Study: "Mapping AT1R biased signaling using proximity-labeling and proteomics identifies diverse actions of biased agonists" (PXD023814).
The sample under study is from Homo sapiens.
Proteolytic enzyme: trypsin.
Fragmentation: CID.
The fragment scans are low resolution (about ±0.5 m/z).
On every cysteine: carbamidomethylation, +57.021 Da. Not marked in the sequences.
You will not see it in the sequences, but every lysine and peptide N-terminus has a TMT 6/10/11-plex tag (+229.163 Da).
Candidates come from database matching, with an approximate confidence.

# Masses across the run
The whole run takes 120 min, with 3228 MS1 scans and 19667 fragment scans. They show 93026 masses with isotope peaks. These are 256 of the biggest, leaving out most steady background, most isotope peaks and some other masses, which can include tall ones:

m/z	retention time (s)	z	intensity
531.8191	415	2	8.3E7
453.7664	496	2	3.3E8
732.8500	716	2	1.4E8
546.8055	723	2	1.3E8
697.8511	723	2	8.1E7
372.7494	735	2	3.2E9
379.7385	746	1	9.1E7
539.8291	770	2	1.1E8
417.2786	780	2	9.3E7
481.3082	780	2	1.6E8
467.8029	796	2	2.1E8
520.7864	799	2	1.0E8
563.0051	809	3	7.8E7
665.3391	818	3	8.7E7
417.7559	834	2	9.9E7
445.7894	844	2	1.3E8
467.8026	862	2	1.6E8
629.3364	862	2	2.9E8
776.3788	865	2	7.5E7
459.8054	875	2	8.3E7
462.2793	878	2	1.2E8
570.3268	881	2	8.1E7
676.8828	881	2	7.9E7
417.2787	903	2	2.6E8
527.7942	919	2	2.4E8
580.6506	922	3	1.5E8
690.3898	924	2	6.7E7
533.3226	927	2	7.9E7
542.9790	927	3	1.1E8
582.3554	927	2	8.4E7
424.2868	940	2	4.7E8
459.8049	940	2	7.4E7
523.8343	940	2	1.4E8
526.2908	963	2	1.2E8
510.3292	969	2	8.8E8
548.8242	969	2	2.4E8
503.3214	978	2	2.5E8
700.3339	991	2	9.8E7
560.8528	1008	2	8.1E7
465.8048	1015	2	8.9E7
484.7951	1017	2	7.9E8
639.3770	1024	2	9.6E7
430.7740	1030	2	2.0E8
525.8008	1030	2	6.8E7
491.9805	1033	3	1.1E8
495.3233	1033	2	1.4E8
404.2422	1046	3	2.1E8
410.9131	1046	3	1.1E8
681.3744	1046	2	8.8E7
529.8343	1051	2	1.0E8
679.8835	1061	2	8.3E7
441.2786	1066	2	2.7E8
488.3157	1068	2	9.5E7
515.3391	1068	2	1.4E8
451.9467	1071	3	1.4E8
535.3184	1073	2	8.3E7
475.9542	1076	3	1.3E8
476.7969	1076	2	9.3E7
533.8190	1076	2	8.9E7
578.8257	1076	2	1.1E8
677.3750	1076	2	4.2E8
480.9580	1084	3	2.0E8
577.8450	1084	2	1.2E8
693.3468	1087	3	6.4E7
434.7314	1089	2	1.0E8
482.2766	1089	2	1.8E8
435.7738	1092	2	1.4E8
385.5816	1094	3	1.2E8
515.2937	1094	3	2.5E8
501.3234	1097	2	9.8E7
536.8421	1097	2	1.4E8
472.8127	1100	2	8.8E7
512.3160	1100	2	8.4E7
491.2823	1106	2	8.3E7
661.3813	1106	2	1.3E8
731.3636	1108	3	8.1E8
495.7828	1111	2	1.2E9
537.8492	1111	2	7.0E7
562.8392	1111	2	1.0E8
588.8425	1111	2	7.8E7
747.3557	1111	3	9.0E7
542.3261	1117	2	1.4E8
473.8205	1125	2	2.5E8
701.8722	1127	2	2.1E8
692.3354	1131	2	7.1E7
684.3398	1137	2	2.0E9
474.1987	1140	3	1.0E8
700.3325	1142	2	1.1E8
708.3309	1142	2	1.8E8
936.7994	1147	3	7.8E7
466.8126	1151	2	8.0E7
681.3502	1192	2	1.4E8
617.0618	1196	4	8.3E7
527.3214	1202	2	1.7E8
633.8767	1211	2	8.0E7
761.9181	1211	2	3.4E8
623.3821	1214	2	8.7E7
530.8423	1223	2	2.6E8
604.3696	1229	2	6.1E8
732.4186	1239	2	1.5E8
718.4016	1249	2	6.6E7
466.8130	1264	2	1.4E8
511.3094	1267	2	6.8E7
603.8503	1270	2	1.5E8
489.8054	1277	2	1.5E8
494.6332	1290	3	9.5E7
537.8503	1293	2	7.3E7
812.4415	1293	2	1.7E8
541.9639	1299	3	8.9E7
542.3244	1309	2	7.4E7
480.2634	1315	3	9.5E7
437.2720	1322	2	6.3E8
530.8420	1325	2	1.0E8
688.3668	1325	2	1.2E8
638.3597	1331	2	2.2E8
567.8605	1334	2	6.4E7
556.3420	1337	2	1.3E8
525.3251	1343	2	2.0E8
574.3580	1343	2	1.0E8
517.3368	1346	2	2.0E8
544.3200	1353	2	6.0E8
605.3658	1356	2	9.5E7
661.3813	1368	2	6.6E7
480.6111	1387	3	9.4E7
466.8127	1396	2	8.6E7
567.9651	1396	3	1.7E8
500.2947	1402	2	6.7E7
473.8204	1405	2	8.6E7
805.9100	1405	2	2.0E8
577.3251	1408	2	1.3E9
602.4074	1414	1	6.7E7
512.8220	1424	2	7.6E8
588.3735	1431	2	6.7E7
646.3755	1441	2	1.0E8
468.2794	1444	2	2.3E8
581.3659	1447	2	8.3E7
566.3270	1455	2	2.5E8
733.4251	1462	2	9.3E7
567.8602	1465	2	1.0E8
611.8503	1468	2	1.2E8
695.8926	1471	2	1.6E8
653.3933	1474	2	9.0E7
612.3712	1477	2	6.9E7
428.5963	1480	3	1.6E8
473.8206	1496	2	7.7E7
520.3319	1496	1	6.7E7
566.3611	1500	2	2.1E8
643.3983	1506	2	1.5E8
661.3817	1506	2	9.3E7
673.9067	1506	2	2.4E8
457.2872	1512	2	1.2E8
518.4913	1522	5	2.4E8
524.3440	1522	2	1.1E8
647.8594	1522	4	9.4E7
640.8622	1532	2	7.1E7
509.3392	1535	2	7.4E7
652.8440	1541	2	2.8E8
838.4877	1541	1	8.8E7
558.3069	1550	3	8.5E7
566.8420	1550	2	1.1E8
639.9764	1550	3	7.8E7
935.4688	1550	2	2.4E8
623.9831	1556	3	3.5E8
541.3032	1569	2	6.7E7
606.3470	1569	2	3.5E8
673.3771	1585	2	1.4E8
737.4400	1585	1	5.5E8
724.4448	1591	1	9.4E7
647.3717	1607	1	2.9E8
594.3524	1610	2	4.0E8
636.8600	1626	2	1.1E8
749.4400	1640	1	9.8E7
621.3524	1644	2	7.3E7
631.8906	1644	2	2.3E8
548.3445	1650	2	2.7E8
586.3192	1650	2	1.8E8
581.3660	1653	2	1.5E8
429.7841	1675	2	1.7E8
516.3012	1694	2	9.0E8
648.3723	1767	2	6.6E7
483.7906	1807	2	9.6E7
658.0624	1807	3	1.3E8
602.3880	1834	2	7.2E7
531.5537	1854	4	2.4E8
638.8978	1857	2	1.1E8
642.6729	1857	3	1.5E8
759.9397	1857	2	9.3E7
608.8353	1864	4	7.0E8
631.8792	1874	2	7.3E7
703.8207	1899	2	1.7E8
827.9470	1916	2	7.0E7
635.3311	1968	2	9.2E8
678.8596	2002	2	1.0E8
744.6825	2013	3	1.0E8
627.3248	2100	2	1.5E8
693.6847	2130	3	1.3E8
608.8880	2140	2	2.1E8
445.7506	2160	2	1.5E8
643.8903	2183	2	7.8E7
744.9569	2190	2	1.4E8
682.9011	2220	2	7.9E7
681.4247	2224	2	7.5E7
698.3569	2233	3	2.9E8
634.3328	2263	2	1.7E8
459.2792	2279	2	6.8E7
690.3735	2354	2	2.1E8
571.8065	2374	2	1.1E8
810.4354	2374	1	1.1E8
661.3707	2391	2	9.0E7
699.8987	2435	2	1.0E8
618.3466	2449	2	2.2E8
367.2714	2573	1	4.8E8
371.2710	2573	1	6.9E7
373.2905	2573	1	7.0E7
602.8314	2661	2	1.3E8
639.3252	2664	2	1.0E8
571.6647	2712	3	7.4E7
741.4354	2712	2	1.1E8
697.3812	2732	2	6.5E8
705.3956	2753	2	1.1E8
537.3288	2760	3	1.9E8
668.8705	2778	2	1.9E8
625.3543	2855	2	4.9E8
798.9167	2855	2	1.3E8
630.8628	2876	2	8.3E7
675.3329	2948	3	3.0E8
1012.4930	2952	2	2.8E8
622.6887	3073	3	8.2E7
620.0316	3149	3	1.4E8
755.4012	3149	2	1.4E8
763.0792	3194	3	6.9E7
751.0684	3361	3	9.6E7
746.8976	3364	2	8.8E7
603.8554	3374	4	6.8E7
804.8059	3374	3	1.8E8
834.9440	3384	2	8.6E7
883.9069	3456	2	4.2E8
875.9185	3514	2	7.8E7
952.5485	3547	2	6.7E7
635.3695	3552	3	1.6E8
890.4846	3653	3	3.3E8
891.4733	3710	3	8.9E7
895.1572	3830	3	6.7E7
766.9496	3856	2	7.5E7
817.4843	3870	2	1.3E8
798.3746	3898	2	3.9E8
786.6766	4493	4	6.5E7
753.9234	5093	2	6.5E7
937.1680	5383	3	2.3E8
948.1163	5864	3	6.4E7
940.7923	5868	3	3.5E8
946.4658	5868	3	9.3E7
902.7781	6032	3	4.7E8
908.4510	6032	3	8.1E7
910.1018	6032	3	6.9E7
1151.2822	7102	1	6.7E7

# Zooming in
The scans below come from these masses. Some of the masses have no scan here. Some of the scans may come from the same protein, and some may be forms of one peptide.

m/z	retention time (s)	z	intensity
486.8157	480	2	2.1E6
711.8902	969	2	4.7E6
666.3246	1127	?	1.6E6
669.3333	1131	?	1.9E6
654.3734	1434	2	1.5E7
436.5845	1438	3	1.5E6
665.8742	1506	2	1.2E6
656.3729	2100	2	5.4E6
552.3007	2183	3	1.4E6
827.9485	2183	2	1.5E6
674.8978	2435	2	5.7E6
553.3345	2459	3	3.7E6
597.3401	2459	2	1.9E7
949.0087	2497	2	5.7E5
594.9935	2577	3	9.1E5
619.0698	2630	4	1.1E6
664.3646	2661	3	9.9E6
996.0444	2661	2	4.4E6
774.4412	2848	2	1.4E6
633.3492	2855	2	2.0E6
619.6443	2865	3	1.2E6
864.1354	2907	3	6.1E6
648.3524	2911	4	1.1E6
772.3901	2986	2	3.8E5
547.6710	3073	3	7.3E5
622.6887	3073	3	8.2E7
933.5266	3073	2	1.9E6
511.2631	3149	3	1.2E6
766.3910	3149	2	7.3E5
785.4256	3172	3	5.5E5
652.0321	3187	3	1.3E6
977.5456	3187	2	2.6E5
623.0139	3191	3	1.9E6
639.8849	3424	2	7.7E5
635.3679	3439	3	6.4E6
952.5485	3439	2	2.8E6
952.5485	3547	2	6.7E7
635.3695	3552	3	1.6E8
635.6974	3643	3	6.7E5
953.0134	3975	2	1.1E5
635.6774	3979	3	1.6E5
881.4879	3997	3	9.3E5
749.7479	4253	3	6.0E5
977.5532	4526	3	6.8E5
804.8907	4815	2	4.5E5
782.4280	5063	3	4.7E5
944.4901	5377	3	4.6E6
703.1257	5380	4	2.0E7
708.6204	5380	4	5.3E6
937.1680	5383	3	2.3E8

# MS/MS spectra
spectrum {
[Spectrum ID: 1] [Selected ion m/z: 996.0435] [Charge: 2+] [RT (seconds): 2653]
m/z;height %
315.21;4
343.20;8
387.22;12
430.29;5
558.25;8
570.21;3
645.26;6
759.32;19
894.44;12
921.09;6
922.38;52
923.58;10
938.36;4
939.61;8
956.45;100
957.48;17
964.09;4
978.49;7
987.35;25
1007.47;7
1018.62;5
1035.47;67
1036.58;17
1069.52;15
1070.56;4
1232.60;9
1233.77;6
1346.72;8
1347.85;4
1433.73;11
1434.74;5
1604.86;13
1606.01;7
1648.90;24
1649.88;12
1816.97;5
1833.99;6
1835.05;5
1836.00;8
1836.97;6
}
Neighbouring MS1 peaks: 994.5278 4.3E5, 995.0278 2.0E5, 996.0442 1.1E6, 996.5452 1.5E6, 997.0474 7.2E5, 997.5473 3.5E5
Peak assignments:
- 387.22: y3 +VLR
- 956.45: y8
- 1069.52: y9 +I
- 1232.60: y10 +Y
- 1346.72: y11 +N
- 1433.73: y12 +S
- 1648.90: y14 +SQ
- 343.20: b1 +I
- 558.25: b3 +SQ
- 645.26: b4 +S
- 759.32: b5 +N
- 922.38: b6 +Y
- 1035.47: b7 +I
- 1604.86: b12
- 1816.97: b14 +VL
- 938.36: y8-H2O
- 1018.62: b7-NH3
- 315.21: a1
- 894.44: a6
- 1007.47: a7
- 957.48: y8+i
- 1036.58: b7+i
- 1070.56: y9+i
- 1233.77: y10+i
- 1347.85: y11+i
- 1434.74: y12+i
- 1606.01: b12+i
- 1649.88: y14+i
Ranking:
- ISQSNYIPTQQDVLR (99%)

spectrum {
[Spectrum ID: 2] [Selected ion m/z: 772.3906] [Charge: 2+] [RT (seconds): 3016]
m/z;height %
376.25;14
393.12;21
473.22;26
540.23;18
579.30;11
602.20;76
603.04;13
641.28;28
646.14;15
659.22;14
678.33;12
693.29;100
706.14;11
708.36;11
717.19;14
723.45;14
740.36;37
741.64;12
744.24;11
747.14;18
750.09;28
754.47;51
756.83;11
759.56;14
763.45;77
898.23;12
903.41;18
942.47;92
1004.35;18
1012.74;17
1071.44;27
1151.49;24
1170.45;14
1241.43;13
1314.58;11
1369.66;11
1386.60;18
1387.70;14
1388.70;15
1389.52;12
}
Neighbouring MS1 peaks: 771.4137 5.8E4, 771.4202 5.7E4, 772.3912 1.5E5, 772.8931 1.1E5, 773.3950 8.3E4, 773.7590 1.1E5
Peak assignments:
- 473.22: y4
- 602.20: y5 +E
- 717.19: y6 +D
- 903.41: y7 +W
- 1004.35: y8 +T
- 1151.49: y9 +F
- 393.12: b1 +Y
- 540.23: b2 +F
- 641.28: b3 +T
- 942.47: b5 +WD
- 1071.44: b6 +E
- 1170.45: b7 +V
- 1241.43: b8 +A
- 1369.66: b9 +Q
- 763.45: precursor-H2O^2
- 603.04: y5+i
Ranking:
- YFTWDEVAQR (99%)

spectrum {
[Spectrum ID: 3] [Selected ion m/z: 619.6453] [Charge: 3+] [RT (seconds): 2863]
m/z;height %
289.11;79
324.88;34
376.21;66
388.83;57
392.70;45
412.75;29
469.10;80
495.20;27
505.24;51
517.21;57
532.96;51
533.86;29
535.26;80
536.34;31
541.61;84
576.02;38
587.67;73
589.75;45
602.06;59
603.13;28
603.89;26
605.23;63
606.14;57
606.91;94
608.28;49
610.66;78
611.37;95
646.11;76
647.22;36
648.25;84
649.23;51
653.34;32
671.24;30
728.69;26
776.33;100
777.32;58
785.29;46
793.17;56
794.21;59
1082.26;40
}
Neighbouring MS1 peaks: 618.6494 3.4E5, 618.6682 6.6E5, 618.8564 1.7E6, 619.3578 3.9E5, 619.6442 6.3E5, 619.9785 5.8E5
Peak assignments:
- 289.11: y2 +NR
- 517.21: y4 +DL
- 646.11: y5 +E
- 793.17: y6 +F
- 541.61: y8^2 +CQ
- 605.23: y9^2 +Q
- 535.26: b3 +AAY
- 648.25: b4 +I
- 776.33: b5 +Q
- 469.10: b6^2 +C
- 532.96: b7^2 +Q
- 671.24: b9^2 +FE
- 728.69: b10^2 +D
- 785.29: b11^2 +L
- 536.34: b3+i
- 647.22: y5+i
- 777.32: b5+i
Ranking:
- AAYIQCQFEDLNR (99%)

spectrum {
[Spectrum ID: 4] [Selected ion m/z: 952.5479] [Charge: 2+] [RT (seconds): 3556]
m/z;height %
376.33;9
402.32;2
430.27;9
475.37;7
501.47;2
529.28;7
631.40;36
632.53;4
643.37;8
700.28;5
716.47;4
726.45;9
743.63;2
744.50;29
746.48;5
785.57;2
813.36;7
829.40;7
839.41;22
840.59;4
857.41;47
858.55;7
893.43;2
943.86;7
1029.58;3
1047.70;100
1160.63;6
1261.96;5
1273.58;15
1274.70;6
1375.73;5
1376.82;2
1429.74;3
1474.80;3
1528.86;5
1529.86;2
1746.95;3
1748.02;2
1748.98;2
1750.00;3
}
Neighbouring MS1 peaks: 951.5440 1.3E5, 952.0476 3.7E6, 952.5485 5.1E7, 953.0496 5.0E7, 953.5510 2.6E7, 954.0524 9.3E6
Peak assignments:
- 376.33: y1 +K
- 475.37: y2 +V
- 631.40: y4 +GV
- 746.48: y5 +D
- 893.43: y6 +F
- 1047.70: y8 +PG
- 1160.63: y9 +I
- 1261.96: y10 +T
- 1375.73: y11 +N
- 1474.80: y12 +V
- 430.27: b2 +AE
- 529.28: b3 +V
- 643.37: b4 +N
- 744.50: b5 +T
- 857.41: b6 +I
- 1273.58: b10
- 1429.74: b12 +GV
- 1528.86: b13 +V
- 1029.58: y8-H2O
- 726.45: b5-H2O
- 839.41: b6-H2O
- 402.32: a2
- 501.47: a3
- 716.47: a5
- 829.40: a6
- 632.53: y4+i
- 858.55: b6+i
- 1274.70: b10+i
- 1376.82: y11+i
- 1529.86: b13+i
Ranking:
- AEVNTIPGFDGVVK (99%)

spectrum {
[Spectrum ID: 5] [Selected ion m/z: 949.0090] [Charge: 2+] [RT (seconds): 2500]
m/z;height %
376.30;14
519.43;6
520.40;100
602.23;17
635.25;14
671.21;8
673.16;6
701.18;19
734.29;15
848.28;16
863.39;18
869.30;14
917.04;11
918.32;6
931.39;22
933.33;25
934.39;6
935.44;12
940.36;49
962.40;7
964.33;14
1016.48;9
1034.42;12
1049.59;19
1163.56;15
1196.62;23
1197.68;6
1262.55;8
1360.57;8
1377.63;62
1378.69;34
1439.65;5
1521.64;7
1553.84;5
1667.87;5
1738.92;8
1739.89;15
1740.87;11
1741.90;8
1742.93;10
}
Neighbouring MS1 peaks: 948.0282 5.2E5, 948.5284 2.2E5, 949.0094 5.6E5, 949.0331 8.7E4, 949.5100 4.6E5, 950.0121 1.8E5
Peak assignments:
- 376.30: y1 +K
- 520.40: y3 +GS
- 635.25: y4 +D
- 734.29: y5 +V
- 863.39: y6 +E
- 962.40: y7 +V
- 1049.59: y8 +S
- 1196.62: y9 +F
- 1439.65: y12 +GSV
- 1553.84: y13 +N
- 602.23: b4
- 701.18: b5 +V
- 848.28: b6 +F
- 935.44: b7 +S
- 1034.42: b8 +V
- 1163.56: b9 +E
- 1262.55: b10 +V
- 1377.63: b11 +D
- 1521.64: b13 +GS
- 918.32: b7-NH3
- 1016.48: b8-H2O
- 1360.57: b11-NH3
- 673.16: a5
- 940.36: precursor-H2O^2
- 1197.68: y9+i
- 1378.69: b11+i
Ranking:
- NNGSVFSVEVDGSK (99%)

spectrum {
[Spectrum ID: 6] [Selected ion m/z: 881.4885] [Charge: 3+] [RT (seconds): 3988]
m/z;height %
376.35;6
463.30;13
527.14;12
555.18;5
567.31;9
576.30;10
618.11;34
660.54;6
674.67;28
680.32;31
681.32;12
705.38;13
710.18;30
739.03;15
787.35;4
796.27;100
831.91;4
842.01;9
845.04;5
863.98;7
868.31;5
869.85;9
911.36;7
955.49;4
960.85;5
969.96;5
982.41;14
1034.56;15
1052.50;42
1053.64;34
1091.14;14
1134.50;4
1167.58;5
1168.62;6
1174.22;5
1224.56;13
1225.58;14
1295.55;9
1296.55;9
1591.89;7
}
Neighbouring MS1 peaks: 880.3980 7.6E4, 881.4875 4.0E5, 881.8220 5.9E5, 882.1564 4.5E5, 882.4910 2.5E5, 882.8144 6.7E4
Peak assignments:
- 376.35: y1 +K
- 463.30: y2 +S
- 576.30: y3 +I
- 705.38: y4 +E
- 955.49: y6 +SY
- 1052.50: y7 +P
- 527.14: y7^2
- 1167.58: y8 +D
- 1224.56: y9 +G
- 1295.55: y10 +A
- 982.41: y16^2
- 567.31: b3 +SLH
- 680.32: b4 +I
- 618.11: b9^2
- 674.67: b10^2 +I
- 710.18: b11^2 +A
- 796.27: b13^2 +GD
- 969.96: b16^2 +PSY
- 1134.50: b19^2 +EIS
- 681.32: b4+i
- 1053.64: y7+i
- 1296.55: y10+i
Ranking:
- SLHIPLTQDIAGDPSYEISK (99%)

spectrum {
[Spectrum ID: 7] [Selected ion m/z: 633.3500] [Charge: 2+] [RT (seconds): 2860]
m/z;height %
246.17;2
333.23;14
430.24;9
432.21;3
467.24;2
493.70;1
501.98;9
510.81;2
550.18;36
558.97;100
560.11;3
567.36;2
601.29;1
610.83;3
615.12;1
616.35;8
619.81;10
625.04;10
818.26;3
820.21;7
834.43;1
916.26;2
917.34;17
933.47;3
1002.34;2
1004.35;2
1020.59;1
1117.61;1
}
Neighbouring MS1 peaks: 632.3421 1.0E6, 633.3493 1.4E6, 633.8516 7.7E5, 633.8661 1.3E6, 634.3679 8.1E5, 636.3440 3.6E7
Peak assignments: none
Ranking: unknown

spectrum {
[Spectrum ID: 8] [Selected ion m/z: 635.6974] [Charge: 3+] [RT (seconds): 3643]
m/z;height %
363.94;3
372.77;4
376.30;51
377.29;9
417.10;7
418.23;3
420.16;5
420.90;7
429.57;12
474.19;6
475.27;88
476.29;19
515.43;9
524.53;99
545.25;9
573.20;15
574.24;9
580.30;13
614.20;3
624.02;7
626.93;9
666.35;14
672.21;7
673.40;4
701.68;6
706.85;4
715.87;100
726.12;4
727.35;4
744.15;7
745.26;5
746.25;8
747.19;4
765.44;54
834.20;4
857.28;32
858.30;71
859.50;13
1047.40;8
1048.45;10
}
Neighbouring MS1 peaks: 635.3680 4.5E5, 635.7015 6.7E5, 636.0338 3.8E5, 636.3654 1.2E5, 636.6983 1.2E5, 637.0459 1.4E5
Relative to scan 4, this peptide measures about 0.99 Da heavier. The peaks in common include scan 4's y1, y2, y5 and y8.
Peak assignments:
- 376.30: y1 +K
- 475.27: y2 +V
- 746.25: y5 +DGV
- 1047.40: y8 +PGF
- 524.53: y8^2
- 858.30: b6
- 429.57: b6^2
- 580.30: b9^2 +PGF
- 666.35: b11^2 +DG
- 715.87: b12^2 +V
- 765.44: b13^2 +V
- 614.20: y4-NH3
- 515.43: y8-H2O^2
- 706.85: b12-H2O^2
- 377.29: y1+i
- 476.29: y2+i
- 747.19: y5+i
Ranking:
- AEVN[Deamidated]TIPGFDGVVK (65%)
- something unlisted (35%)

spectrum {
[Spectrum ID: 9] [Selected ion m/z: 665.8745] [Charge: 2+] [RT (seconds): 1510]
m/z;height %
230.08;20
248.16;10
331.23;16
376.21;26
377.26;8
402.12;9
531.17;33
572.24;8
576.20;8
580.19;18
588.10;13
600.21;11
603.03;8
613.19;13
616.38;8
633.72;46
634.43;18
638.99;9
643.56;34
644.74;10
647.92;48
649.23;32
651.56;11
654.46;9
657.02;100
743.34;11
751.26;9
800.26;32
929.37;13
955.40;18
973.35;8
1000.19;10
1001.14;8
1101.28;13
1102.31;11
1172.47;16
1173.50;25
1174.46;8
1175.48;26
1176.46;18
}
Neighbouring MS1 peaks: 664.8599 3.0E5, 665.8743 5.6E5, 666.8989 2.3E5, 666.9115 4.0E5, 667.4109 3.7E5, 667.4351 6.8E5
Peak assignments:
- 376.21: y1 +K
- 580.19: y3 +GF
- 743.34: y4 +Y
- 800.26: y5 +G
- 929.37: y6 +E
- 1000.19: y7 +A
- 331.23: b1 +T
- 402.12: b2 +A
- 531.17: b3 +E
- 588.10: b4 +G
- 751.26: b5 +Y
- 955.40: b7 +GF
- 657.02: precursor-H2O^2
- 377.26: y1+i
Ranking:
- TAEGYGFK (99%)

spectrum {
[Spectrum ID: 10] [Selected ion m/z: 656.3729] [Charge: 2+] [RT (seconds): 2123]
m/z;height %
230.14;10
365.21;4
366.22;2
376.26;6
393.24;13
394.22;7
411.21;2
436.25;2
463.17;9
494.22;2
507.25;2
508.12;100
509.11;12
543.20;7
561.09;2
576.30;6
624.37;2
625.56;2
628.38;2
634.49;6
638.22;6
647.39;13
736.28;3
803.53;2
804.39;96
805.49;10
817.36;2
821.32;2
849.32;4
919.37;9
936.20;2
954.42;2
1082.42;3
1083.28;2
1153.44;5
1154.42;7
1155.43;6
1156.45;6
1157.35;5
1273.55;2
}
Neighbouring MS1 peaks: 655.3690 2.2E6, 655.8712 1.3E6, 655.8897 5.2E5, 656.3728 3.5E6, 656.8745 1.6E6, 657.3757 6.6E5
Peak assignments:
- 376.26: y1 +K
- 463.17: y2 +S
- 576.30: y3 +I
- 804.39: y5 +PM
- 919.37: y6 +D
- 393.24: b1 +Y
- 508.12: b2 +D
- 736.28: b4 +PM
- 849.32: b5 +I
- 365.21: a1
- 647.39: precursor-H2O^2
- 509.11: b2+i
- 805.49: y5+i
Ranking:
- YDPMISK (95%)

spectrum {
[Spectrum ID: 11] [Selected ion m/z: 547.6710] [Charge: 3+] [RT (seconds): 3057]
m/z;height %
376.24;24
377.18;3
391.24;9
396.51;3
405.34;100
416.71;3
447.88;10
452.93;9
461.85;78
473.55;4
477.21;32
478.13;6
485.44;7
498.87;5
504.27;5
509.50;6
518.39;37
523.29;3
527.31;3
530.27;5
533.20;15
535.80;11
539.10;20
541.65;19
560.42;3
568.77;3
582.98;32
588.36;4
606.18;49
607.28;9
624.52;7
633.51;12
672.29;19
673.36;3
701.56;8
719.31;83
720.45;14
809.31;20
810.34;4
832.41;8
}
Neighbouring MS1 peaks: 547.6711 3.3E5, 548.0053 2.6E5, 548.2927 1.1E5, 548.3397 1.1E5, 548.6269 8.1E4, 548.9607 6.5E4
Peak assignments:
- 376.24: y1 +K
- 477.21: y2 +T
- 606.18: y3 +E
- 719.31: y4 +L
- 832.41: y5 +I
- 416.71: y5^2
- 485.44: y6^2 +H
- 672.29: b4
- 809.31: b5 +H
- 405.34: b5^2
- 461.85: b6^2 +I
- 518.39: b7^2 +L
- 582.98: b8^2 +E
- 633.51: b9^2 +T
- 452.93: b6-H2O^2
- 541.65: precursor-H2O^3
- 377.18: y1+i
- 478.13: y2+i
- 607.28: y3+i
- 673.36: b4+i
- 720.45: y4+i
- 810.34: b5+i
Ranking:
- ILTDHILETK (99%)

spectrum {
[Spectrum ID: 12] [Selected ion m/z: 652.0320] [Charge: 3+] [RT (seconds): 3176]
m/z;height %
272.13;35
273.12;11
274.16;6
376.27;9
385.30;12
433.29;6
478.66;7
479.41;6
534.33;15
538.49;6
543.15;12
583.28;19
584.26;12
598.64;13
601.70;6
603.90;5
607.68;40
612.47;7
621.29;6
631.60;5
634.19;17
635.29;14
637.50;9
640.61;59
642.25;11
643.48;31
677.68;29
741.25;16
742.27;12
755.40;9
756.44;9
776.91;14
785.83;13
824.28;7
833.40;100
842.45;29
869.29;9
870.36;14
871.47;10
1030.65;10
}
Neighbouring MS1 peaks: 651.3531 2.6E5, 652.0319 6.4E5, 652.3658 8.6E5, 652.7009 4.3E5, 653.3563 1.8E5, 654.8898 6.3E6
Peak assignments:
- 272.13: y2 +PR
- 385.30: y3 +L
- 583.28: y5 +PT
- 640.61: y6 +G
- 741.25: y7 +T
- 870.36: y8 +E
- 642.25: b4
- 755.40: b5 +L
- 869.29: b6 +N
- 478.66: b7^2 +S
- 607.68: b9^2 +QE
- 785.83: b13^2
- 842.45: b14^2 +L
- 543.15: b3 or y10^2
- 871.47: y8+i
Ranking:
- ALEVLNSQETGPTLPR (99%)

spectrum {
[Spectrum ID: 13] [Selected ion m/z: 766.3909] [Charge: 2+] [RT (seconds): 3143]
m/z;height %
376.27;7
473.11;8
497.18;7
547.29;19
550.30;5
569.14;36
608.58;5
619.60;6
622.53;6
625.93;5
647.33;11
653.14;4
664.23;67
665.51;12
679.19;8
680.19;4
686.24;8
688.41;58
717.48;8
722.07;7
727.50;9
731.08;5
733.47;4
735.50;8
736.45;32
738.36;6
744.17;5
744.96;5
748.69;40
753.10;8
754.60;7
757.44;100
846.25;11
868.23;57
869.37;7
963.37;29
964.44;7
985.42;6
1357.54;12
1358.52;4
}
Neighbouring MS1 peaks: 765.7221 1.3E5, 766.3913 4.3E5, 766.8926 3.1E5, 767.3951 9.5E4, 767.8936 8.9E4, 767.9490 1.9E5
Peak assignments:
- 550.30: y4
- 664.23: y5 +N
- 963.37: y8 +ALD
- 569.14: b3 +MAD[Cation:Na]
- 753.10: b5 +AL
- 868.23: b6 +D
- 1357.54: b10
- 647.33: y5-NH3
- 473.11: y8-H2O^2
- 757.44: precursor-H2O^2
- 869.37: b6+i
- 1358.52: b10+i
Ranking:
- MADALDNYVIR and a sodium ion in place of a proton (+21.982 Da), position not fixed by the fragments (90%)

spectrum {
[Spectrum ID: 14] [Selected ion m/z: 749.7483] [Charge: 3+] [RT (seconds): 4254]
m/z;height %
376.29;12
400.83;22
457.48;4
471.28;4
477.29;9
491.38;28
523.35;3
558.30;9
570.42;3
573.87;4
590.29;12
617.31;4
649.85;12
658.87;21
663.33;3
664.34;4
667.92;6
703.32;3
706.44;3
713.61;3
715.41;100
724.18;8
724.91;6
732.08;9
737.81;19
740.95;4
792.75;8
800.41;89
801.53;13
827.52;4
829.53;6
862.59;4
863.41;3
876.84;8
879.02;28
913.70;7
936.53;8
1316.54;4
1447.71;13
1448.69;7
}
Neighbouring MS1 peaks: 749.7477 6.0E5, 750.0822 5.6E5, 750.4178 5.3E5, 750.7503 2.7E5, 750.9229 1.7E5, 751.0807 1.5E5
Peak assignments:
- 376.29: y1 +K
- 491.38: y2 +D
- 590.29: y3 +V
- 703.32: y4 +L
- 800.41: y5 +P
- 400.83: y5^2
- 913.70: y6 +L
- 457.48: y6^2
- 471.28: b3 +GAL
- 558.30: b4 +S
- 573.87: b10^2
- 617.31: b11^2 +S
- 667.92: b12^2 +T
- 1447.71: b13 +L
- 724.18: b13^2
- 829.53: b15^2 +PL
- 879.02: b16^2 +V
- 1316.54: b12-H2O
- 658.87: b12-H2O^2
- 715.41: b13-H2O^2
- 936.53: b17^2 or y16-H2O^2
- 801.53: y5+i
- 1448.69: b13+i
Ranking:
- GALSPGGFDDSTLPLVDK (90%)

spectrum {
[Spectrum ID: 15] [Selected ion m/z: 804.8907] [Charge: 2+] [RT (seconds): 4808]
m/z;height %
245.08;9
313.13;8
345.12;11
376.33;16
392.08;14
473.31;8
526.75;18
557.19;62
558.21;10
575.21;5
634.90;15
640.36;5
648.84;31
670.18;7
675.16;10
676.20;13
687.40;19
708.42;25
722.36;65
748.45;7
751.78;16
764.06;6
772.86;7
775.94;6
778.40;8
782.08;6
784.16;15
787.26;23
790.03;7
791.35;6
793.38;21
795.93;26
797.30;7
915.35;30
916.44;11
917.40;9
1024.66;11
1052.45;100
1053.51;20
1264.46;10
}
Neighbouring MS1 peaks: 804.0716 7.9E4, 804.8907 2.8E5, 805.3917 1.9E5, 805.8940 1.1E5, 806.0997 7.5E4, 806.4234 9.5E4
Peak assignments:
- 313.13: y2 +FF
- 1052.45: y8
- 1264.46: y10 +PD
- 345.12: b1 +D
- 670.18: b4 +PDI
- 915.35: b6 +NM
- 648.84: b9^2 +HPF
- 722.36: b10^2 +F
- 676.20: y5-H2O
- 526.75: y8^2 or b7^2
- 557.19: y4 or b3
- 795.93: precursor-H2O^2
- 916.44: b6+i
- 1053.51: y8+i
Ranking:
- DPDINMHPFFF (99%)

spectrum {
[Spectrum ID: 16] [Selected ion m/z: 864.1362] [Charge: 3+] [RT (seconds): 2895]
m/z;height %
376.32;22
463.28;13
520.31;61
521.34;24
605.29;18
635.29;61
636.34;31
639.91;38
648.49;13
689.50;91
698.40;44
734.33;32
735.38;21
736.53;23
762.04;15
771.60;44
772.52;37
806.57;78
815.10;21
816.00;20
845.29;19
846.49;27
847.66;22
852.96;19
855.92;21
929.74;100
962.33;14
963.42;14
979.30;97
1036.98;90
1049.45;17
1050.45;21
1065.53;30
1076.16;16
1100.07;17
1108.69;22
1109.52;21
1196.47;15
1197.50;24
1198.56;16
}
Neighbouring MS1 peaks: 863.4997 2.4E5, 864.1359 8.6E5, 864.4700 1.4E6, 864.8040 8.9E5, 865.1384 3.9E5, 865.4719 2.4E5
Against scan 5, the neutral mass is about 693.38 Da heavier. The peaks in common include that scan's y1, y3, y4, y5, y7, y8 and y9.
Peak assignments:
- 376.32: y1 +K
- 463.28: y2 +S
- 520.31: y3 +G
- 635.29: y4 +D
- 734.33: y5 +V
- 962.33: y7 +VE
- 1049.45: y8 +S
- 1196.47: y9 +F
- 605.29: b10^2
- 771.60: b13^2 +SVF
- 815.10: b14^2 +S
- 846.49: y6-NH3
- 648.49: y10^2 or b11^2
- 855.92: b15-NH3^2 or b15-H2O^2
- 521.34: y3+i
- 636.34: y4+i
Ranking:
- VHTVVASNNGSVFSVEVDGSK (99%)

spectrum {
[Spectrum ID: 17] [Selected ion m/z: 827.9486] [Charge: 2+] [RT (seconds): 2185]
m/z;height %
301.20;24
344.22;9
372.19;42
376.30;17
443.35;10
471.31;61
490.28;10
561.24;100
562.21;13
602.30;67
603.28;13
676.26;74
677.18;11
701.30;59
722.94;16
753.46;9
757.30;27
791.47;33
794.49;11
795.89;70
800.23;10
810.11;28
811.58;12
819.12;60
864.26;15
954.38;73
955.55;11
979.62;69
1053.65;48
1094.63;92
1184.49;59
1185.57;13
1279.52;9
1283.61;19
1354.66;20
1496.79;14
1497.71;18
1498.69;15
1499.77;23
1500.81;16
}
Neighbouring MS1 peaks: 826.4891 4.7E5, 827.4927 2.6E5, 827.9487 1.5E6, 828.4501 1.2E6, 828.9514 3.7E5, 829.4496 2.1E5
Peak assignments:
- 376.30: y1 +K
- 490.28: y2 +N
- 561.24: y3 +A
- 676.26: y4 +D
- 791.47: y5 +D
- 954.38: y6 +Y
- 1053.65: y7 +V
- 1184.49: y8 +M
- 1283.61: y9 +V
- 1354.66: y10 +A
- 301.20: b1 +A
- 372.19: b2 +A
- 471.31: b3 +V
- 602.30: b4 +M
- 701.30: b5 +V
- 864.26: b6 +Y
- 979.62: b7 +D
- 1094.63: b8 +D
- 1279.52: b10 +AN
- 344.22: a2
- 443.35: a3
- 819.12: precursor-H2O^2
- 562.21: y3+i
- 603.28: b4+i
- 677.18: y4+i
- 955.55: y6+i
- 1185.57: y8+i
Ranking:
- AAVMVYDDANK (99%)

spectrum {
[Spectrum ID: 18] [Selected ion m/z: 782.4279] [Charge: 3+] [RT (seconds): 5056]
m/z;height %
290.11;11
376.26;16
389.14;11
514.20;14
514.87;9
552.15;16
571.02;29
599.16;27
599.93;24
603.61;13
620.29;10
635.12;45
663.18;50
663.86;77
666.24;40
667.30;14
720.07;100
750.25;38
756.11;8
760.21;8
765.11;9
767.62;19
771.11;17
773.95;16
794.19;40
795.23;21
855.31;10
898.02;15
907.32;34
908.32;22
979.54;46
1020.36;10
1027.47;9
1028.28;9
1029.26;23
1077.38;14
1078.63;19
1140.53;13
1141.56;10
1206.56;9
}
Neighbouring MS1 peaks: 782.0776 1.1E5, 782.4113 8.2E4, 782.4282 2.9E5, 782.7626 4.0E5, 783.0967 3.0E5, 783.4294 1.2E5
Peak assignments:
- 290.11: y2 +DR
- 389.14: y3 +V
- 552.15: y4 +Y
- 666.24: y5 +N
- 794.19: y6 +Q
- 907.32: y7 +L
- 1020.36: y8 +L
- 1077.38: y9 +G
- 603.61: y11^2 +GA
- 1027.47: b8
- 514.20: b8^2
- 1140.53: b9 +L
- 599.16: b10^2 +G
- 635.12: b11^2 +A
- 663.86: b12^2 +G
- 720.07: b13^2 +L
- 667.30: y5+i
- 795.23: y6+i
- 908.32: y7+i
- 1141.56: b9+i
Ranking:
- VLNVEGDALGAGLLQNYVDR (99%)

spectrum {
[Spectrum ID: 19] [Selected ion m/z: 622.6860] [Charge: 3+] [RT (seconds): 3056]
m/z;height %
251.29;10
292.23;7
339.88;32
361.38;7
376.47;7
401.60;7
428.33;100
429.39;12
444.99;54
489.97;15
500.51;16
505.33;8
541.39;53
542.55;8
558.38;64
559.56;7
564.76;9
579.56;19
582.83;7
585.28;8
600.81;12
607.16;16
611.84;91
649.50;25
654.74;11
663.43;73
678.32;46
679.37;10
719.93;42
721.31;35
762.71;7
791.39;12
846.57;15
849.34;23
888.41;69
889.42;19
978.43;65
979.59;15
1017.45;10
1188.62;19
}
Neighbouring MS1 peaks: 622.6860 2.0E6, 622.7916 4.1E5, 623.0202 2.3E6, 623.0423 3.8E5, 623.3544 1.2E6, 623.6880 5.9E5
Peak assignments:
- 428.33: y4
- 541.39: y5 +L
- 678.32: y6 +H
- 791.39: y7 +L
- 888.41: y8 +P
- 444.99: y8^2
- 1017.45: y9 +E
- 762.71: y13^2
- 558.38: b3 +LSQ
- 721.31: b4 +Y
- 361.38: b4^2
- 849.34: b5 +Q
- 978.43: b6 +E
- 489.97: b6^2
- 1188.62: b8 +PL
- 663.43: b9^2 +H
- 719.93: b10^2 +L
- 846.57: b13^2 +PGV
- 500.51: y9-H2O^2
- 339.88: y9^3 or y6^2
- 429.39: y4+i
- 542.55: y5+i
- 559.56: b3+i
- 679.37: y6+i
- 889.42: y8+i
- 979.59: b6+i
Ranking:
- LSQYQEPLHLPGVR (99%)

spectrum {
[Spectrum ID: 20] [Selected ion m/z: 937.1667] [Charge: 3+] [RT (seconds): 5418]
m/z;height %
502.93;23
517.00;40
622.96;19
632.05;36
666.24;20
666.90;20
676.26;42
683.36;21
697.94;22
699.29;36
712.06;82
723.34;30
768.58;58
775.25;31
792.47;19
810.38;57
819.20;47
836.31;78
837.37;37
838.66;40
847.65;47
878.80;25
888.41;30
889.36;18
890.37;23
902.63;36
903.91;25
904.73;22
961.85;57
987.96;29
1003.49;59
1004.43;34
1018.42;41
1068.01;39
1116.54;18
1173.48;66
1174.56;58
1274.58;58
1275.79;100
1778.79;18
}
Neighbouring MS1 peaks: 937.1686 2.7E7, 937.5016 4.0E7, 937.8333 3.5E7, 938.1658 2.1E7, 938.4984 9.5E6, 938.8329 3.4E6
Peak assignments:
- 676.26: y5
- 775.25: y6 +V
- 888.41: y7 +L
- 1003.49: y8 +D
- 1116.54: y9 +L
- 1173.48: y10 +G
- 1274.58: y11 +T
- 987.96: y17^2
- 699.29: b4
- 836.31: b5 +H
- 517.00: b7^2 +PV
- 632.05: b9^2 +TE
- 712.06: b10^2 +C
- 768.58: b11^2 +I
- 819.20: b12^2 +T
- 847.65: b13^2 +G
- 903.91: b14^2 +L
- 961.85: b15^2 +D
- 1018.42: b16^2 +L
- 1068.01: b17^2 +V
- 622.96: b9-H2O^2
- 838.66: y14^2 or b13-H2O^2
- 837.37: b5+i
- 1004.43: y8+i
- 1174.56: y10+i
Ranking:
- LQVEHPVTECITGLDLVQEMIR (99%)

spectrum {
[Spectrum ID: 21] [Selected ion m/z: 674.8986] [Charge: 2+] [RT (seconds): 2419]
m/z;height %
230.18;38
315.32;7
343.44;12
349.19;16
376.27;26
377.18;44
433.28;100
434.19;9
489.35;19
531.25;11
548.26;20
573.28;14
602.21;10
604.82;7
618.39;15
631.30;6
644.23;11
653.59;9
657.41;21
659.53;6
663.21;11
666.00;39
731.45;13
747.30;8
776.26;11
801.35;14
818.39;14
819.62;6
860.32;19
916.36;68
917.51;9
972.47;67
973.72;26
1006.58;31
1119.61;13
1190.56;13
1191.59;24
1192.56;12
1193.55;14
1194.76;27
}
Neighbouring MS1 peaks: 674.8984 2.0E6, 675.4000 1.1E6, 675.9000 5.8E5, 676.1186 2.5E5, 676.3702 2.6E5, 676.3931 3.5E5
Peak assignments:
- 376.27: y1 +K
- 489.35: y2 +I
- 618.39: y3 +E
- 747.30: y4 +E
- 818.39: y5 +A
- 1006.58: y7 +GM
- 343.44: b1 +I
- 531.25: b3 +GM
- 602.21: b4 +A
- 731.45: b5 +E
- 860.32: b6 +E
- 315.32: a1
- 666.00: precursor-H2O^2
Ranking:
- IGMAEEIK (99%)

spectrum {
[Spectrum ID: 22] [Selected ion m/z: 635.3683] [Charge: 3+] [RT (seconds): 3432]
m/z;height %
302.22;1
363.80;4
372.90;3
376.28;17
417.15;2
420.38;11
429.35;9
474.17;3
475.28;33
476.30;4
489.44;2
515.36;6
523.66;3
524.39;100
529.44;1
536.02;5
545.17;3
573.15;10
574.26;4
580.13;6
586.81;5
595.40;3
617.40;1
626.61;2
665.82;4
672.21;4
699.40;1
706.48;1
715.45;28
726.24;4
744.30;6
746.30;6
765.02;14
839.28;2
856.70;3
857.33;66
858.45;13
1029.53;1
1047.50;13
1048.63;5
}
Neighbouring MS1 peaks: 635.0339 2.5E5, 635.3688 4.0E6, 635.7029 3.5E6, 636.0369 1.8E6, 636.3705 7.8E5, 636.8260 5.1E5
The same neutral mass as scan 4, in a different charge state, but 2 min earlier. Recurring here: that scan's b5, b6, y1, y2, y5 and y8.
Peak assignments:
- 376.28: y1 +K
- 475.28: y2 +V
- 746.30: y5 +DGV
- 1047.50: y8 +PGF
- 524.39: y8^2
- 744.30: b5
- 857.33: b6 +I
- 429.35: b6^2
- 665.82: b11^2
- 715.45: b12^2 +V
- 765.02: b13^2 +V
- 515.36: y8-H2O^2
- 726.24: b5-H2O
- 476.30: y2+i
- 858.45: b6+i
- 1048.63: y8+i
Ranking:
- AEVNTIPGFDGVVK (99%)

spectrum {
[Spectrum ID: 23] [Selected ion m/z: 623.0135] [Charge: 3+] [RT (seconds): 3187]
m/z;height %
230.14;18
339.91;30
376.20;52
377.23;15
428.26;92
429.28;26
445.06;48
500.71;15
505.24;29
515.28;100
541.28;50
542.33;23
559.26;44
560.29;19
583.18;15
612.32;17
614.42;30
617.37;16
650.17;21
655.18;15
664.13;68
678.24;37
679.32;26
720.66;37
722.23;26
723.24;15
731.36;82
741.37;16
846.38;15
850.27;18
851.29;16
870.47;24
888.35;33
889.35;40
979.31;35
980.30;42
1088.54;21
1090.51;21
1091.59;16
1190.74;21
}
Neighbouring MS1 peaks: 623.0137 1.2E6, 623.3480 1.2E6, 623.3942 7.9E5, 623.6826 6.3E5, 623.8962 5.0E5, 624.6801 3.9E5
Compared with scan 19, this peptide measures about 0.98 Da heavier. Recurring here: scan 19's y4, y5, y6, y8 and y8^2.
Peak assignments:
- 428.26: y4
- 541.28: y5 +L
- 678.24: y6 +H
- 888.35: y8 +PL
- 445.06: y8^2
- 559.26: b3 +LSQ[Deamidated]
- 722.23: b4 +Y
- 850.27: b5 +Q
- 979.31: b6 +E
- 664.13: b9^2 +PLH
- 720.66: b10^2 +L
- 339.91: y9^3 or y6^2
- 500.71: y9-NH3^2 or y9-H2O^2
- 429.28: y4+i
- 542.33: y5+i
- 560.29: b3+i
- 723.24: b4+i
Ranking:
- LSQ[Deamidated]YQEPLHLPGVR (95%)

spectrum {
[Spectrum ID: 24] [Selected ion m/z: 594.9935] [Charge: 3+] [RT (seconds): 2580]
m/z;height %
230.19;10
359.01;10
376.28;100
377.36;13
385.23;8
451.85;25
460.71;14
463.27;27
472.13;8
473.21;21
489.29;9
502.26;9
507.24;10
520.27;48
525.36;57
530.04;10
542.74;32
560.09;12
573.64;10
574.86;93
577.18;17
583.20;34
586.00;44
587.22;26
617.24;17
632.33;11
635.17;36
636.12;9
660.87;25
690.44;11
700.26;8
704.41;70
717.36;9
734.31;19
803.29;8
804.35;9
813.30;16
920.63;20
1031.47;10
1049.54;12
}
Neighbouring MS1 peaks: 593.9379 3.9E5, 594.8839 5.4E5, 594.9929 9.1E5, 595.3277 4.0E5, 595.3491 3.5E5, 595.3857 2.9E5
Against scan 5, the neutral mass is about 114.04 Da lighter. Shared peaks include that scan's y1, y3 and y4. Moved by the same mass: scan 5's b8 to 920.63 (b7 here).
Peak assignments:
- 376.28: y1 +K
- 463.27: y2 +S
- 520.27: y3 +G
- 635.17: y4 +D
- 920.63: b7
- 460.71: b7^2
- 574.86: b9^2 +EV
- 632.33: b10^2 +D
- 660.87: b11^2 +G
- 704.41: b12^2 +S
- 502.26: y3-H2O
- 617.24: y4-H2O
- 803.29: b6-H2O
- 451.85: b7-H2O^2
- 525.36: y8^2 or b8^2
- 717.36: b5-NH3 or y5-NH3
- 734.31: y5 or b5
- 1031.47: b8-H2O or y8-H2O
- 1049.54: y8 or b8
- 377.36: y1+i
- 636.12: y4+i
Ranking:
- NGSVFSVEVDGSK (99%)

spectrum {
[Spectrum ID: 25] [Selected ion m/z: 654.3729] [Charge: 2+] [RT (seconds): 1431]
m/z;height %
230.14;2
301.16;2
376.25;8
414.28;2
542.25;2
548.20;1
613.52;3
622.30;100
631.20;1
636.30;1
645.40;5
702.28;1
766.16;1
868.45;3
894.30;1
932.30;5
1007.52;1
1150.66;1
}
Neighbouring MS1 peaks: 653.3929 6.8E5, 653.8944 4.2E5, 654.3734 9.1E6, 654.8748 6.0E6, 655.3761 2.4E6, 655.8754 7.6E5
Peak assignments:
- 376.25: y1 +K
- 548.20: y3 +GD
- 301.16: b1 +A
- 414.28: b2 +I
- 542.25: b3 +Q
- 613.52: b4 +A
- 932.30: b7 +M[Oxidation]GD
- 645.40: precursor-H2O^2
Ranking:
- AIQAM[Oxidation]GDK (99%)

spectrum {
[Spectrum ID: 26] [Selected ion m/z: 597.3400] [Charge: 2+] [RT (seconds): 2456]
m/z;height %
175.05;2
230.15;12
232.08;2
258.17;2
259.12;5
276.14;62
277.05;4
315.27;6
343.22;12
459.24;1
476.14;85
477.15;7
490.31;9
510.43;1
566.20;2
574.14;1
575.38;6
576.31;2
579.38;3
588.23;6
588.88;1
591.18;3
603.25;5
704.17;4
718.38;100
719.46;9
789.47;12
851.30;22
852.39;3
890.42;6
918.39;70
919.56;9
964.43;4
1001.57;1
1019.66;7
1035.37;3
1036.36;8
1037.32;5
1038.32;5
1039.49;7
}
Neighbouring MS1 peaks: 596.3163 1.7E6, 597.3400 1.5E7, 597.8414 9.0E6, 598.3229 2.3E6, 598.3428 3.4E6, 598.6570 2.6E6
Peak assignments:
- 175.05: y1 +R
- 276.14: y2 +T
- 476.14: y4 +AE
- 591.18: y5 +D
- 704.17: y6 +L
- 851.30: y7 +F
- 343.22: b1 +I
- 490.31: b2 +F
- 603.25: b3 +L
- 718.38: b4 +D
- 789.47: b5 +A
- 918.39: b6 +E
- 1019.66: b7 +T
- 259.12: y2-NH3
- 1001.57: b7-H2O
- 315.27: a1
- 575.38: a3
- 890.42: a6
- 588.23: precursor-H2O^2
- 477.15: y4+i
- 719.46: b4+i
- 852.39: y7+i
- 919.56: b6+i
Ranking:
- IFLDAETR (99%)

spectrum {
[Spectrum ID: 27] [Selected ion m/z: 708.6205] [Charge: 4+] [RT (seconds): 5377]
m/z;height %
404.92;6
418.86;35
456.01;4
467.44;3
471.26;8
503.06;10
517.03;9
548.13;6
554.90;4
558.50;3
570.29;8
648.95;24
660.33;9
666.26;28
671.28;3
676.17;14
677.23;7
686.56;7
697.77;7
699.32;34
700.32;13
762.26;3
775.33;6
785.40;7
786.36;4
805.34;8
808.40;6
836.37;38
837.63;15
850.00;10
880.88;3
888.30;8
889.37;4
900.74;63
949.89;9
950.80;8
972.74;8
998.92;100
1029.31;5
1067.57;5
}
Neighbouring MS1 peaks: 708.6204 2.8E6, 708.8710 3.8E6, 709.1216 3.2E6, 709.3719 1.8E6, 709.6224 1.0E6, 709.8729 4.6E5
Compared with scan 20, the neutral mass is about 21.97 Da heavier. Recurring here: scan 20's b4, b5, b7^2, y5, y6 and y7. Shifted by that mass, divided by the ion's charge: that scan's b15^2 to 972.74, y17^2 to 998.92.
Peak assignments:
- 548.13: y4
- 676.17: y5 +Q
- 775.33: y6 +V
- 888.30: y7 +L
- 648.95: y11^2
- 785.40: y13^2 +CI
- 850.00: y14^2 +E
- 900.74: y15^2 +T
- 949.89: y16^2 +V
- 998.92: y17^2 +P
- 471.26: b2 +LQ
- 570.29: b3 +V
- 699.32: b4 +E
- 836.37: b5 +H
- 418.86: b5^2
- 517.03: b7^2 +PV
- 972.74: b15^2
- 671.28: a4
- 808.40: a5
- 677.23: y5+i
- 700.32: b4+i
- 889.37: y7+i
Ranking:
- LQVEHPVTECITGLDLVQEMIR with a sodium ion in place of a proton (+21.982 Da); the site is not settled (90%)

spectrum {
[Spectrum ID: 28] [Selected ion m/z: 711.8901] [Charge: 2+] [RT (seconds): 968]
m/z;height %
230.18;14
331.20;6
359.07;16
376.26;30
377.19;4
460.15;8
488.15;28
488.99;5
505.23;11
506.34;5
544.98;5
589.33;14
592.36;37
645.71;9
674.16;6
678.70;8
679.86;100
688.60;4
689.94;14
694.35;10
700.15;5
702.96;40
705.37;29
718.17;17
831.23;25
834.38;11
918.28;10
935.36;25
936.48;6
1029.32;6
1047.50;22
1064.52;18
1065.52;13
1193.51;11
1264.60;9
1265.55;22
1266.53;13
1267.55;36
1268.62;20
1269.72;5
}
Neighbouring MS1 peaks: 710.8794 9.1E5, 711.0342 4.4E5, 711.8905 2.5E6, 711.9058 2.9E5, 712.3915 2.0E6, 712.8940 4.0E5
Peak assignments:
- 376.26: y1 +K
- 505.23: y2 +E
- 592.36: y3 +S
- 705.37: y4 +L
- 834.38: y5 +E
- 935.36: y6 +T
- 1064.52: y7 +E
- 359.07: b1 +E
- 488.15: b2 +E
- 589.33: b3 +T
- 718.17: b4 +E
- 831.23: b5 +L
- 918.28: b6 +S
- 1047.50: b7 +E
- 700.15: b4-H2O
- 1029.32: b7-H2O
- 331.20: a1
- 460.15: a2
- 702.96: precursor-H2O^2
- 377.19: y1+i
- 488.99: b2+i
- 506.34: y2+i
- 936.48: y6+i
- 1065.52: y7+i
Ranking:
- EETELSEK (99%)

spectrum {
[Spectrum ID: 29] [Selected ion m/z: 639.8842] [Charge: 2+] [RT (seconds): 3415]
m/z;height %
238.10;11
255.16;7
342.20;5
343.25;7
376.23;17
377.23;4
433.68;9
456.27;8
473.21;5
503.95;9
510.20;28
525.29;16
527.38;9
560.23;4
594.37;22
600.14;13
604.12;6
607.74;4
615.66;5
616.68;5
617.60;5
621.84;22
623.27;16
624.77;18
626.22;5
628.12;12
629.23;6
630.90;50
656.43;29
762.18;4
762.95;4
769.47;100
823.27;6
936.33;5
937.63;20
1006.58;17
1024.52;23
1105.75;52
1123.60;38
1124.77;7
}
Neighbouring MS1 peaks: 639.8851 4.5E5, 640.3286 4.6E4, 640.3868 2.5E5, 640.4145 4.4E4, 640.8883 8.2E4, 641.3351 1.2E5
Peak assignments:
- 255.16: y2 +VH
- 342.20: y3 +S
- 510.20: y5 +PA
- 623.27: y6 +L
- 823.27: y8 +AE
- 343.25: b1 +L
- 456.27: b2 +L
- 527.38: b3 +A
- 656.43: b4 +E
- 769.47: b5 +L
- 937.63: b7 +PA
- 1024.52: b8 +S
- 1123.60: b9 +V
- 238.10: y2-NH3
- 1006.58: b8-H2O
- 1105.75: b9-H2O
- 630.90: precursor-H2O^2
- 1124.77: b9+i
Ranking:
- LLAELPASVH (99%)

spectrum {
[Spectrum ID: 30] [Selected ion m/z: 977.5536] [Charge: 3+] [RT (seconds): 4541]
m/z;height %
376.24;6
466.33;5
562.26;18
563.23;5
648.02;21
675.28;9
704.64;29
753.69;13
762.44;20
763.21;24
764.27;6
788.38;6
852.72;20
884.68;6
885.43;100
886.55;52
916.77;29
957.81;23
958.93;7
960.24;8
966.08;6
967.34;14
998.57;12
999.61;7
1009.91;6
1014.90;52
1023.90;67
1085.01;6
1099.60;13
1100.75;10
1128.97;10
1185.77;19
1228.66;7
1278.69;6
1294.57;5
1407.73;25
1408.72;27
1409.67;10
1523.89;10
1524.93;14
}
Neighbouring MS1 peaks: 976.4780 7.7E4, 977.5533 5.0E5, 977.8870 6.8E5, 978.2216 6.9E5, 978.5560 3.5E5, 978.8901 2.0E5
Peak assignments:
- 376.24: y1 +K
- 562.26: y3 +GE
- 675.28: y4 +L
- 885.43: y6 +PI
- 998.57: y7 +L
- 1099.60: y8 +T
- 1523.89: y12
- 762.44: y12^2
- 1085.01: y18^2
- 466.33: b2 +VH
- 763.21: b5 +PAE
- 1294.57: b10
- 648.02: b10^2
- 1407.73: b11 +L
- 704.64: b11^2
- 852.72: b14^2 +PAQ
- 916.77: b15^2 +Q
- 967.34: b16^2 +T
- 1023.90: b17^2 +L
- 1128.97: b19^2 +PI
- 1278.69: b22^2 +LGE
- 1408.72: y11-H2O
- 957.81: b16-H2O^2
- 753.69: y12-H2O^2 or y12-NH3^2
- 1014.90: b17-H2O^2 or b17-NH3^2
- 764.27: b5+i
- 886.55: y6+i
- 999.61: y7+i
- 1100.75: y8+i
- 1409.67: y11-H2O+i
Ranking:
- VHPAEPFTGELPAQQTLPILGEK (99%)

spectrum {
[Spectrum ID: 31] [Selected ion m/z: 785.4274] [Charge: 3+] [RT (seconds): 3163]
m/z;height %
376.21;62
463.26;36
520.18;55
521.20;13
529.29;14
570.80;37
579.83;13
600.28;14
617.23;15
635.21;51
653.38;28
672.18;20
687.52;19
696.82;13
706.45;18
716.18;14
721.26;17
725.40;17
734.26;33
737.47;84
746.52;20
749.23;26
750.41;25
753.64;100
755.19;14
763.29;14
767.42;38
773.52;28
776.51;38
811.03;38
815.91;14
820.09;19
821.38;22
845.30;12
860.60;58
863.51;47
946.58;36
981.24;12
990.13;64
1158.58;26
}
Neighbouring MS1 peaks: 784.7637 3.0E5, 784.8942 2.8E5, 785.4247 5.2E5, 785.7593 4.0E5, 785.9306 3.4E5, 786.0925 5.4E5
Compared with scan 16, the neutral mass is about 236.13 Da lighter. Shared peaks include scan 16's y1, y2, y3, y4 and y5. Shifted by that mass, divided by the ion's charge: that scan's b13^2 to 653.38 (b11^2 here), b14^2 to 696.82 (b12^2 here).
Peak assignments:
- 376.21: y1 +K
- 463.26: y2 +S
- 520.18: y3 +G
- 635.21: y4 +D
- 734.26: y5 +V
- 863.51: y6 +E
- 529.29: b3 +TVV
- 600.28: b4 +A
- 687.52: b5 +S
- 1158.58: b10
- 579.83: b10^2
- 653.38: b11^2 +F
- 696.82: b12^2 +S
- 746.52: b13^2 +V
- 811.03: b14^2 +E
- 860.60: b15^2 +V
- 946.58: b17^2 +DG
- 990.13: b18^2 +S
- 617.23: y4-H2O
- 570.80: b10-H2O^2
- 737.47: b13-H2O^2
- 981.24: b18-H2O^2
- 521.20: y3+i
Ranking:
- TVVASNNGSVFSVEVDGSK (99%)

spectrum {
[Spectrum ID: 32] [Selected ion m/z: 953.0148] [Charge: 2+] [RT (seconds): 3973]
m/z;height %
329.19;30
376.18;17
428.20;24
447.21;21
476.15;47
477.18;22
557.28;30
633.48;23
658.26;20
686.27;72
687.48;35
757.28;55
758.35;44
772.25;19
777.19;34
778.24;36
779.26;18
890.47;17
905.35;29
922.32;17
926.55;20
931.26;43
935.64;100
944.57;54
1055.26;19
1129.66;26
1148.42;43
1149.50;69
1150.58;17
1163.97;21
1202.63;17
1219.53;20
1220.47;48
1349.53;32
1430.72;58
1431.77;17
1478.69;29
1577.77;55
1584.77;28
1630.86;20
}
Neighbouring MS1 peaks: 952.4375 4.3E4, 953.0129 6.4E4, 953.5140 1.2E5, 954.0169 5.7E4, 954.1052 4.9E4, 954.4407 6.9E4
Peak assignments:
- 476.15: y4
- 1148.42: y10
- 1219.53: y11 +A
- 329.19: b1 +V
- 428.20: b2 +V
- 557.28: b3 +E
- 686.27: b4 +E
- 757.28: b5 +A
- 658.26: a4
Ranking:
- VVEEAPSIFLDAETR (90%)

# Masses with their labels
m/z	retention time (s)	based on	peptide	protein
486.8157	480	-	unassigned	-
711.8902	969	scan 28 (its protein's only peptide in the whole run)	EETELSEK	MSL1 (rests on one peptide)
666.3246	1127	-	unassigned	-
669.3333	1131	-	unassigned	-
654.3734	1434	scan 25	AIQAM[Oxidation]GDK	PCCA
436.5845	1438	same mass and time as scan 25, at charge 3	AIQAM[Oxidation]GDK	PCCA
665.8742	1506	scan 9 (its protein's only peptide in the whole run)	TAEGYGFK	PTPRU (rests on one peptide)
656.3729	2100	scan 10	YDPMISK	PCCA
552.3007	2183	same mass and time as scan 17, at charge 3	AAVMVYDDANK	ENAH
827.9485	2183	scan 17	AAVMVYDDANK	ENAH
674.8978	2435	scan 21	IGMAEEIK	ACACB
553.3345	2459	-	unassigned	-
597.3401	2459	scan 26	IFLDAETR	PCCA
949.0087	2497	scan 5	NNGSVFSVEVDGSK	PCCA
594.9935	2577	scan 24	NGSVFSVEVDGSK	PCCA
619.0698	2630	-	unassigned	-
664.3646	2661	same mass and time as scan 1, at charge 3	ISQSNYIPTQQDVLR	GNAI3
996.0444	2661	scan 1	ISQSNYIPTQQDVLR	GNAI3
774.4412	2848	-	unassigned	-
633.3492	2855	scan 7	unassigned	-
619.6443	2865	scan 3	AAYIQCQFEDLNR	GNAI3
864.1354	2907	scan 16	VHTVVASNNGSVFSVEVDGSK	PCCA
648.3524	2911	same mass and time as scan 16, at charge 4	VHTVVASNNGSVFSVEVDGSK	PCCA
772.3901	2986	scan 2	YFTWDEVAQR	FADS1
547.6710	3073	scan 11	ILTDHILETK	CYFIP2 (or a close relative)
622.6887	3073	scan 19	LSQYQEPLHLPGVR	PCCA
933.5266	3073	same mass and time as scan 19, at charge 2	LSQYQEPLHLPGVR	PCCA
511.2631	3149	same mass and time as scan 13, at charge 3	MADALDNYVIR, carrying a sodium ion in place of a proton (+21.982 Da) at an undetermined site	PCCA
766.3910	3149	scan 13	MADALDNYVIR with a sodium ion in place of a proton (+21.982 Da); the site is not settled	PCCA
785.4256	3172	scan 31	TVVASNNGSVFSVEVDGSK	PCCA
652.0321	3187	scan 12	ALEVLNSQETGPTLPR	ENAH
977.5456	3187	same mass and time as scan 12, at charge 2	ALEVLNSQETGPTLPR	ENAH
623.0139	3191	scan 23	LSQ[Deamidated]YQEPLHLPGVR	PCCA
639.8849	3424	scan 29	LLAELPASVH	FLOT2
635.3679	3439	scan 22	AEVNTIPGFDGVVK	PCCA
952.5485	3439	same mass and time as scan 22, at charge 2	AEVNTIPGFDGVVK	PCCA
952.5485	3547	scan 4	AEVNTIPGFDGVVK	PCCA
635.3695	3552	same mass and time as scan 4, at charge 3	AEVNTIPGFDGVVK	PCCA
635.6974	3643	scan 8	AEVN[Deamidated]TIPGFDGVVK (uncertain)	PCCA, if the peptide is right
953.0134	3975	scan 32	VVEEAPSIFLDAETR	PCCA
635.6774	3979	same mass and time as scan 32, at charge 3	VVEEAPSIFLDAETR	PCCA
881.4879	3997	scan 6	SLHIPLTQDIAGDPSYEISK	PCDH7
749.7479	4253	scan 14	GALSPGGFDDSTLPLVDK	ARVCF
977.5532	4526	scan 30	VHPAEPFTGELPAQQTLPILGEK	ACACB
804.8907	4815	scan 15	DPDINMHPFFF	FADS1
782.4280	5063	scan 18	VLNVEGDALGAGLLQNYVDR	SLC1A5
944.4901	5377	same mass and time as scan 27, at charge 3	LQVEHPVTECITGLDLVQEMIR plus a sodium ion in place of a proton (+21.982 Da), site not determined	PCCA
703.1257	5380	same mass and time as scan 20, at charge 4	LQVEHPVTECITGLDLVQEMIR	PCCA
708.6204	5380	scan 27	LQVEHPVTECITGLDLVQEMIR, carrying a sodium ion in place of a proton (+21.982 Da) at an undetermined site	PCCA
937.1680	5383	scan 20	LQVEHPVTECITGLDLVQEMIR	PCCA

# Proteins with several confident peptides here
- Scans 1 and 3: 2 peptides of Guanine nucleotide-binding protein G(i) subunit alpha-3 (GNAI3, P08754). These scans cover residues 162-176 and 300-312 of its 354 residues.
- Scans 2 and 15: 2 peptides of Acyl-CoA (8-3)-desaturase (FADS1, O60427). These scans cover residues 19-28 and 229-239 of its 444 residues.
- Scans 4, 5, 10, 13, 16, 19, 20, 22, 23, 24, 25, 26, 27, 31 and 32: 12 peptides of Propionyl-CoA carboxylase alpha chain, mitochondrial (PCCA, P05165). These scans cover residues 170-177, 187-200, 299-313, 354-375, 417-430, 445-451, 466-476 and 569-589 of its 728 residues. Scan 8 may belong here too.
- Scans 12 and 17: 2 peptides of Protein enabled homolog (ENAH, Q8N8S7). These scans cover residues 11-21 and 107-122 of its 591 residues.
- Scans 21 and 30: 2 peptides of Acetyl-CoA carboxylase 2 (ACACB, O00763). These scans cover residues 969-991 and 1835-1842 of its 2458 residues.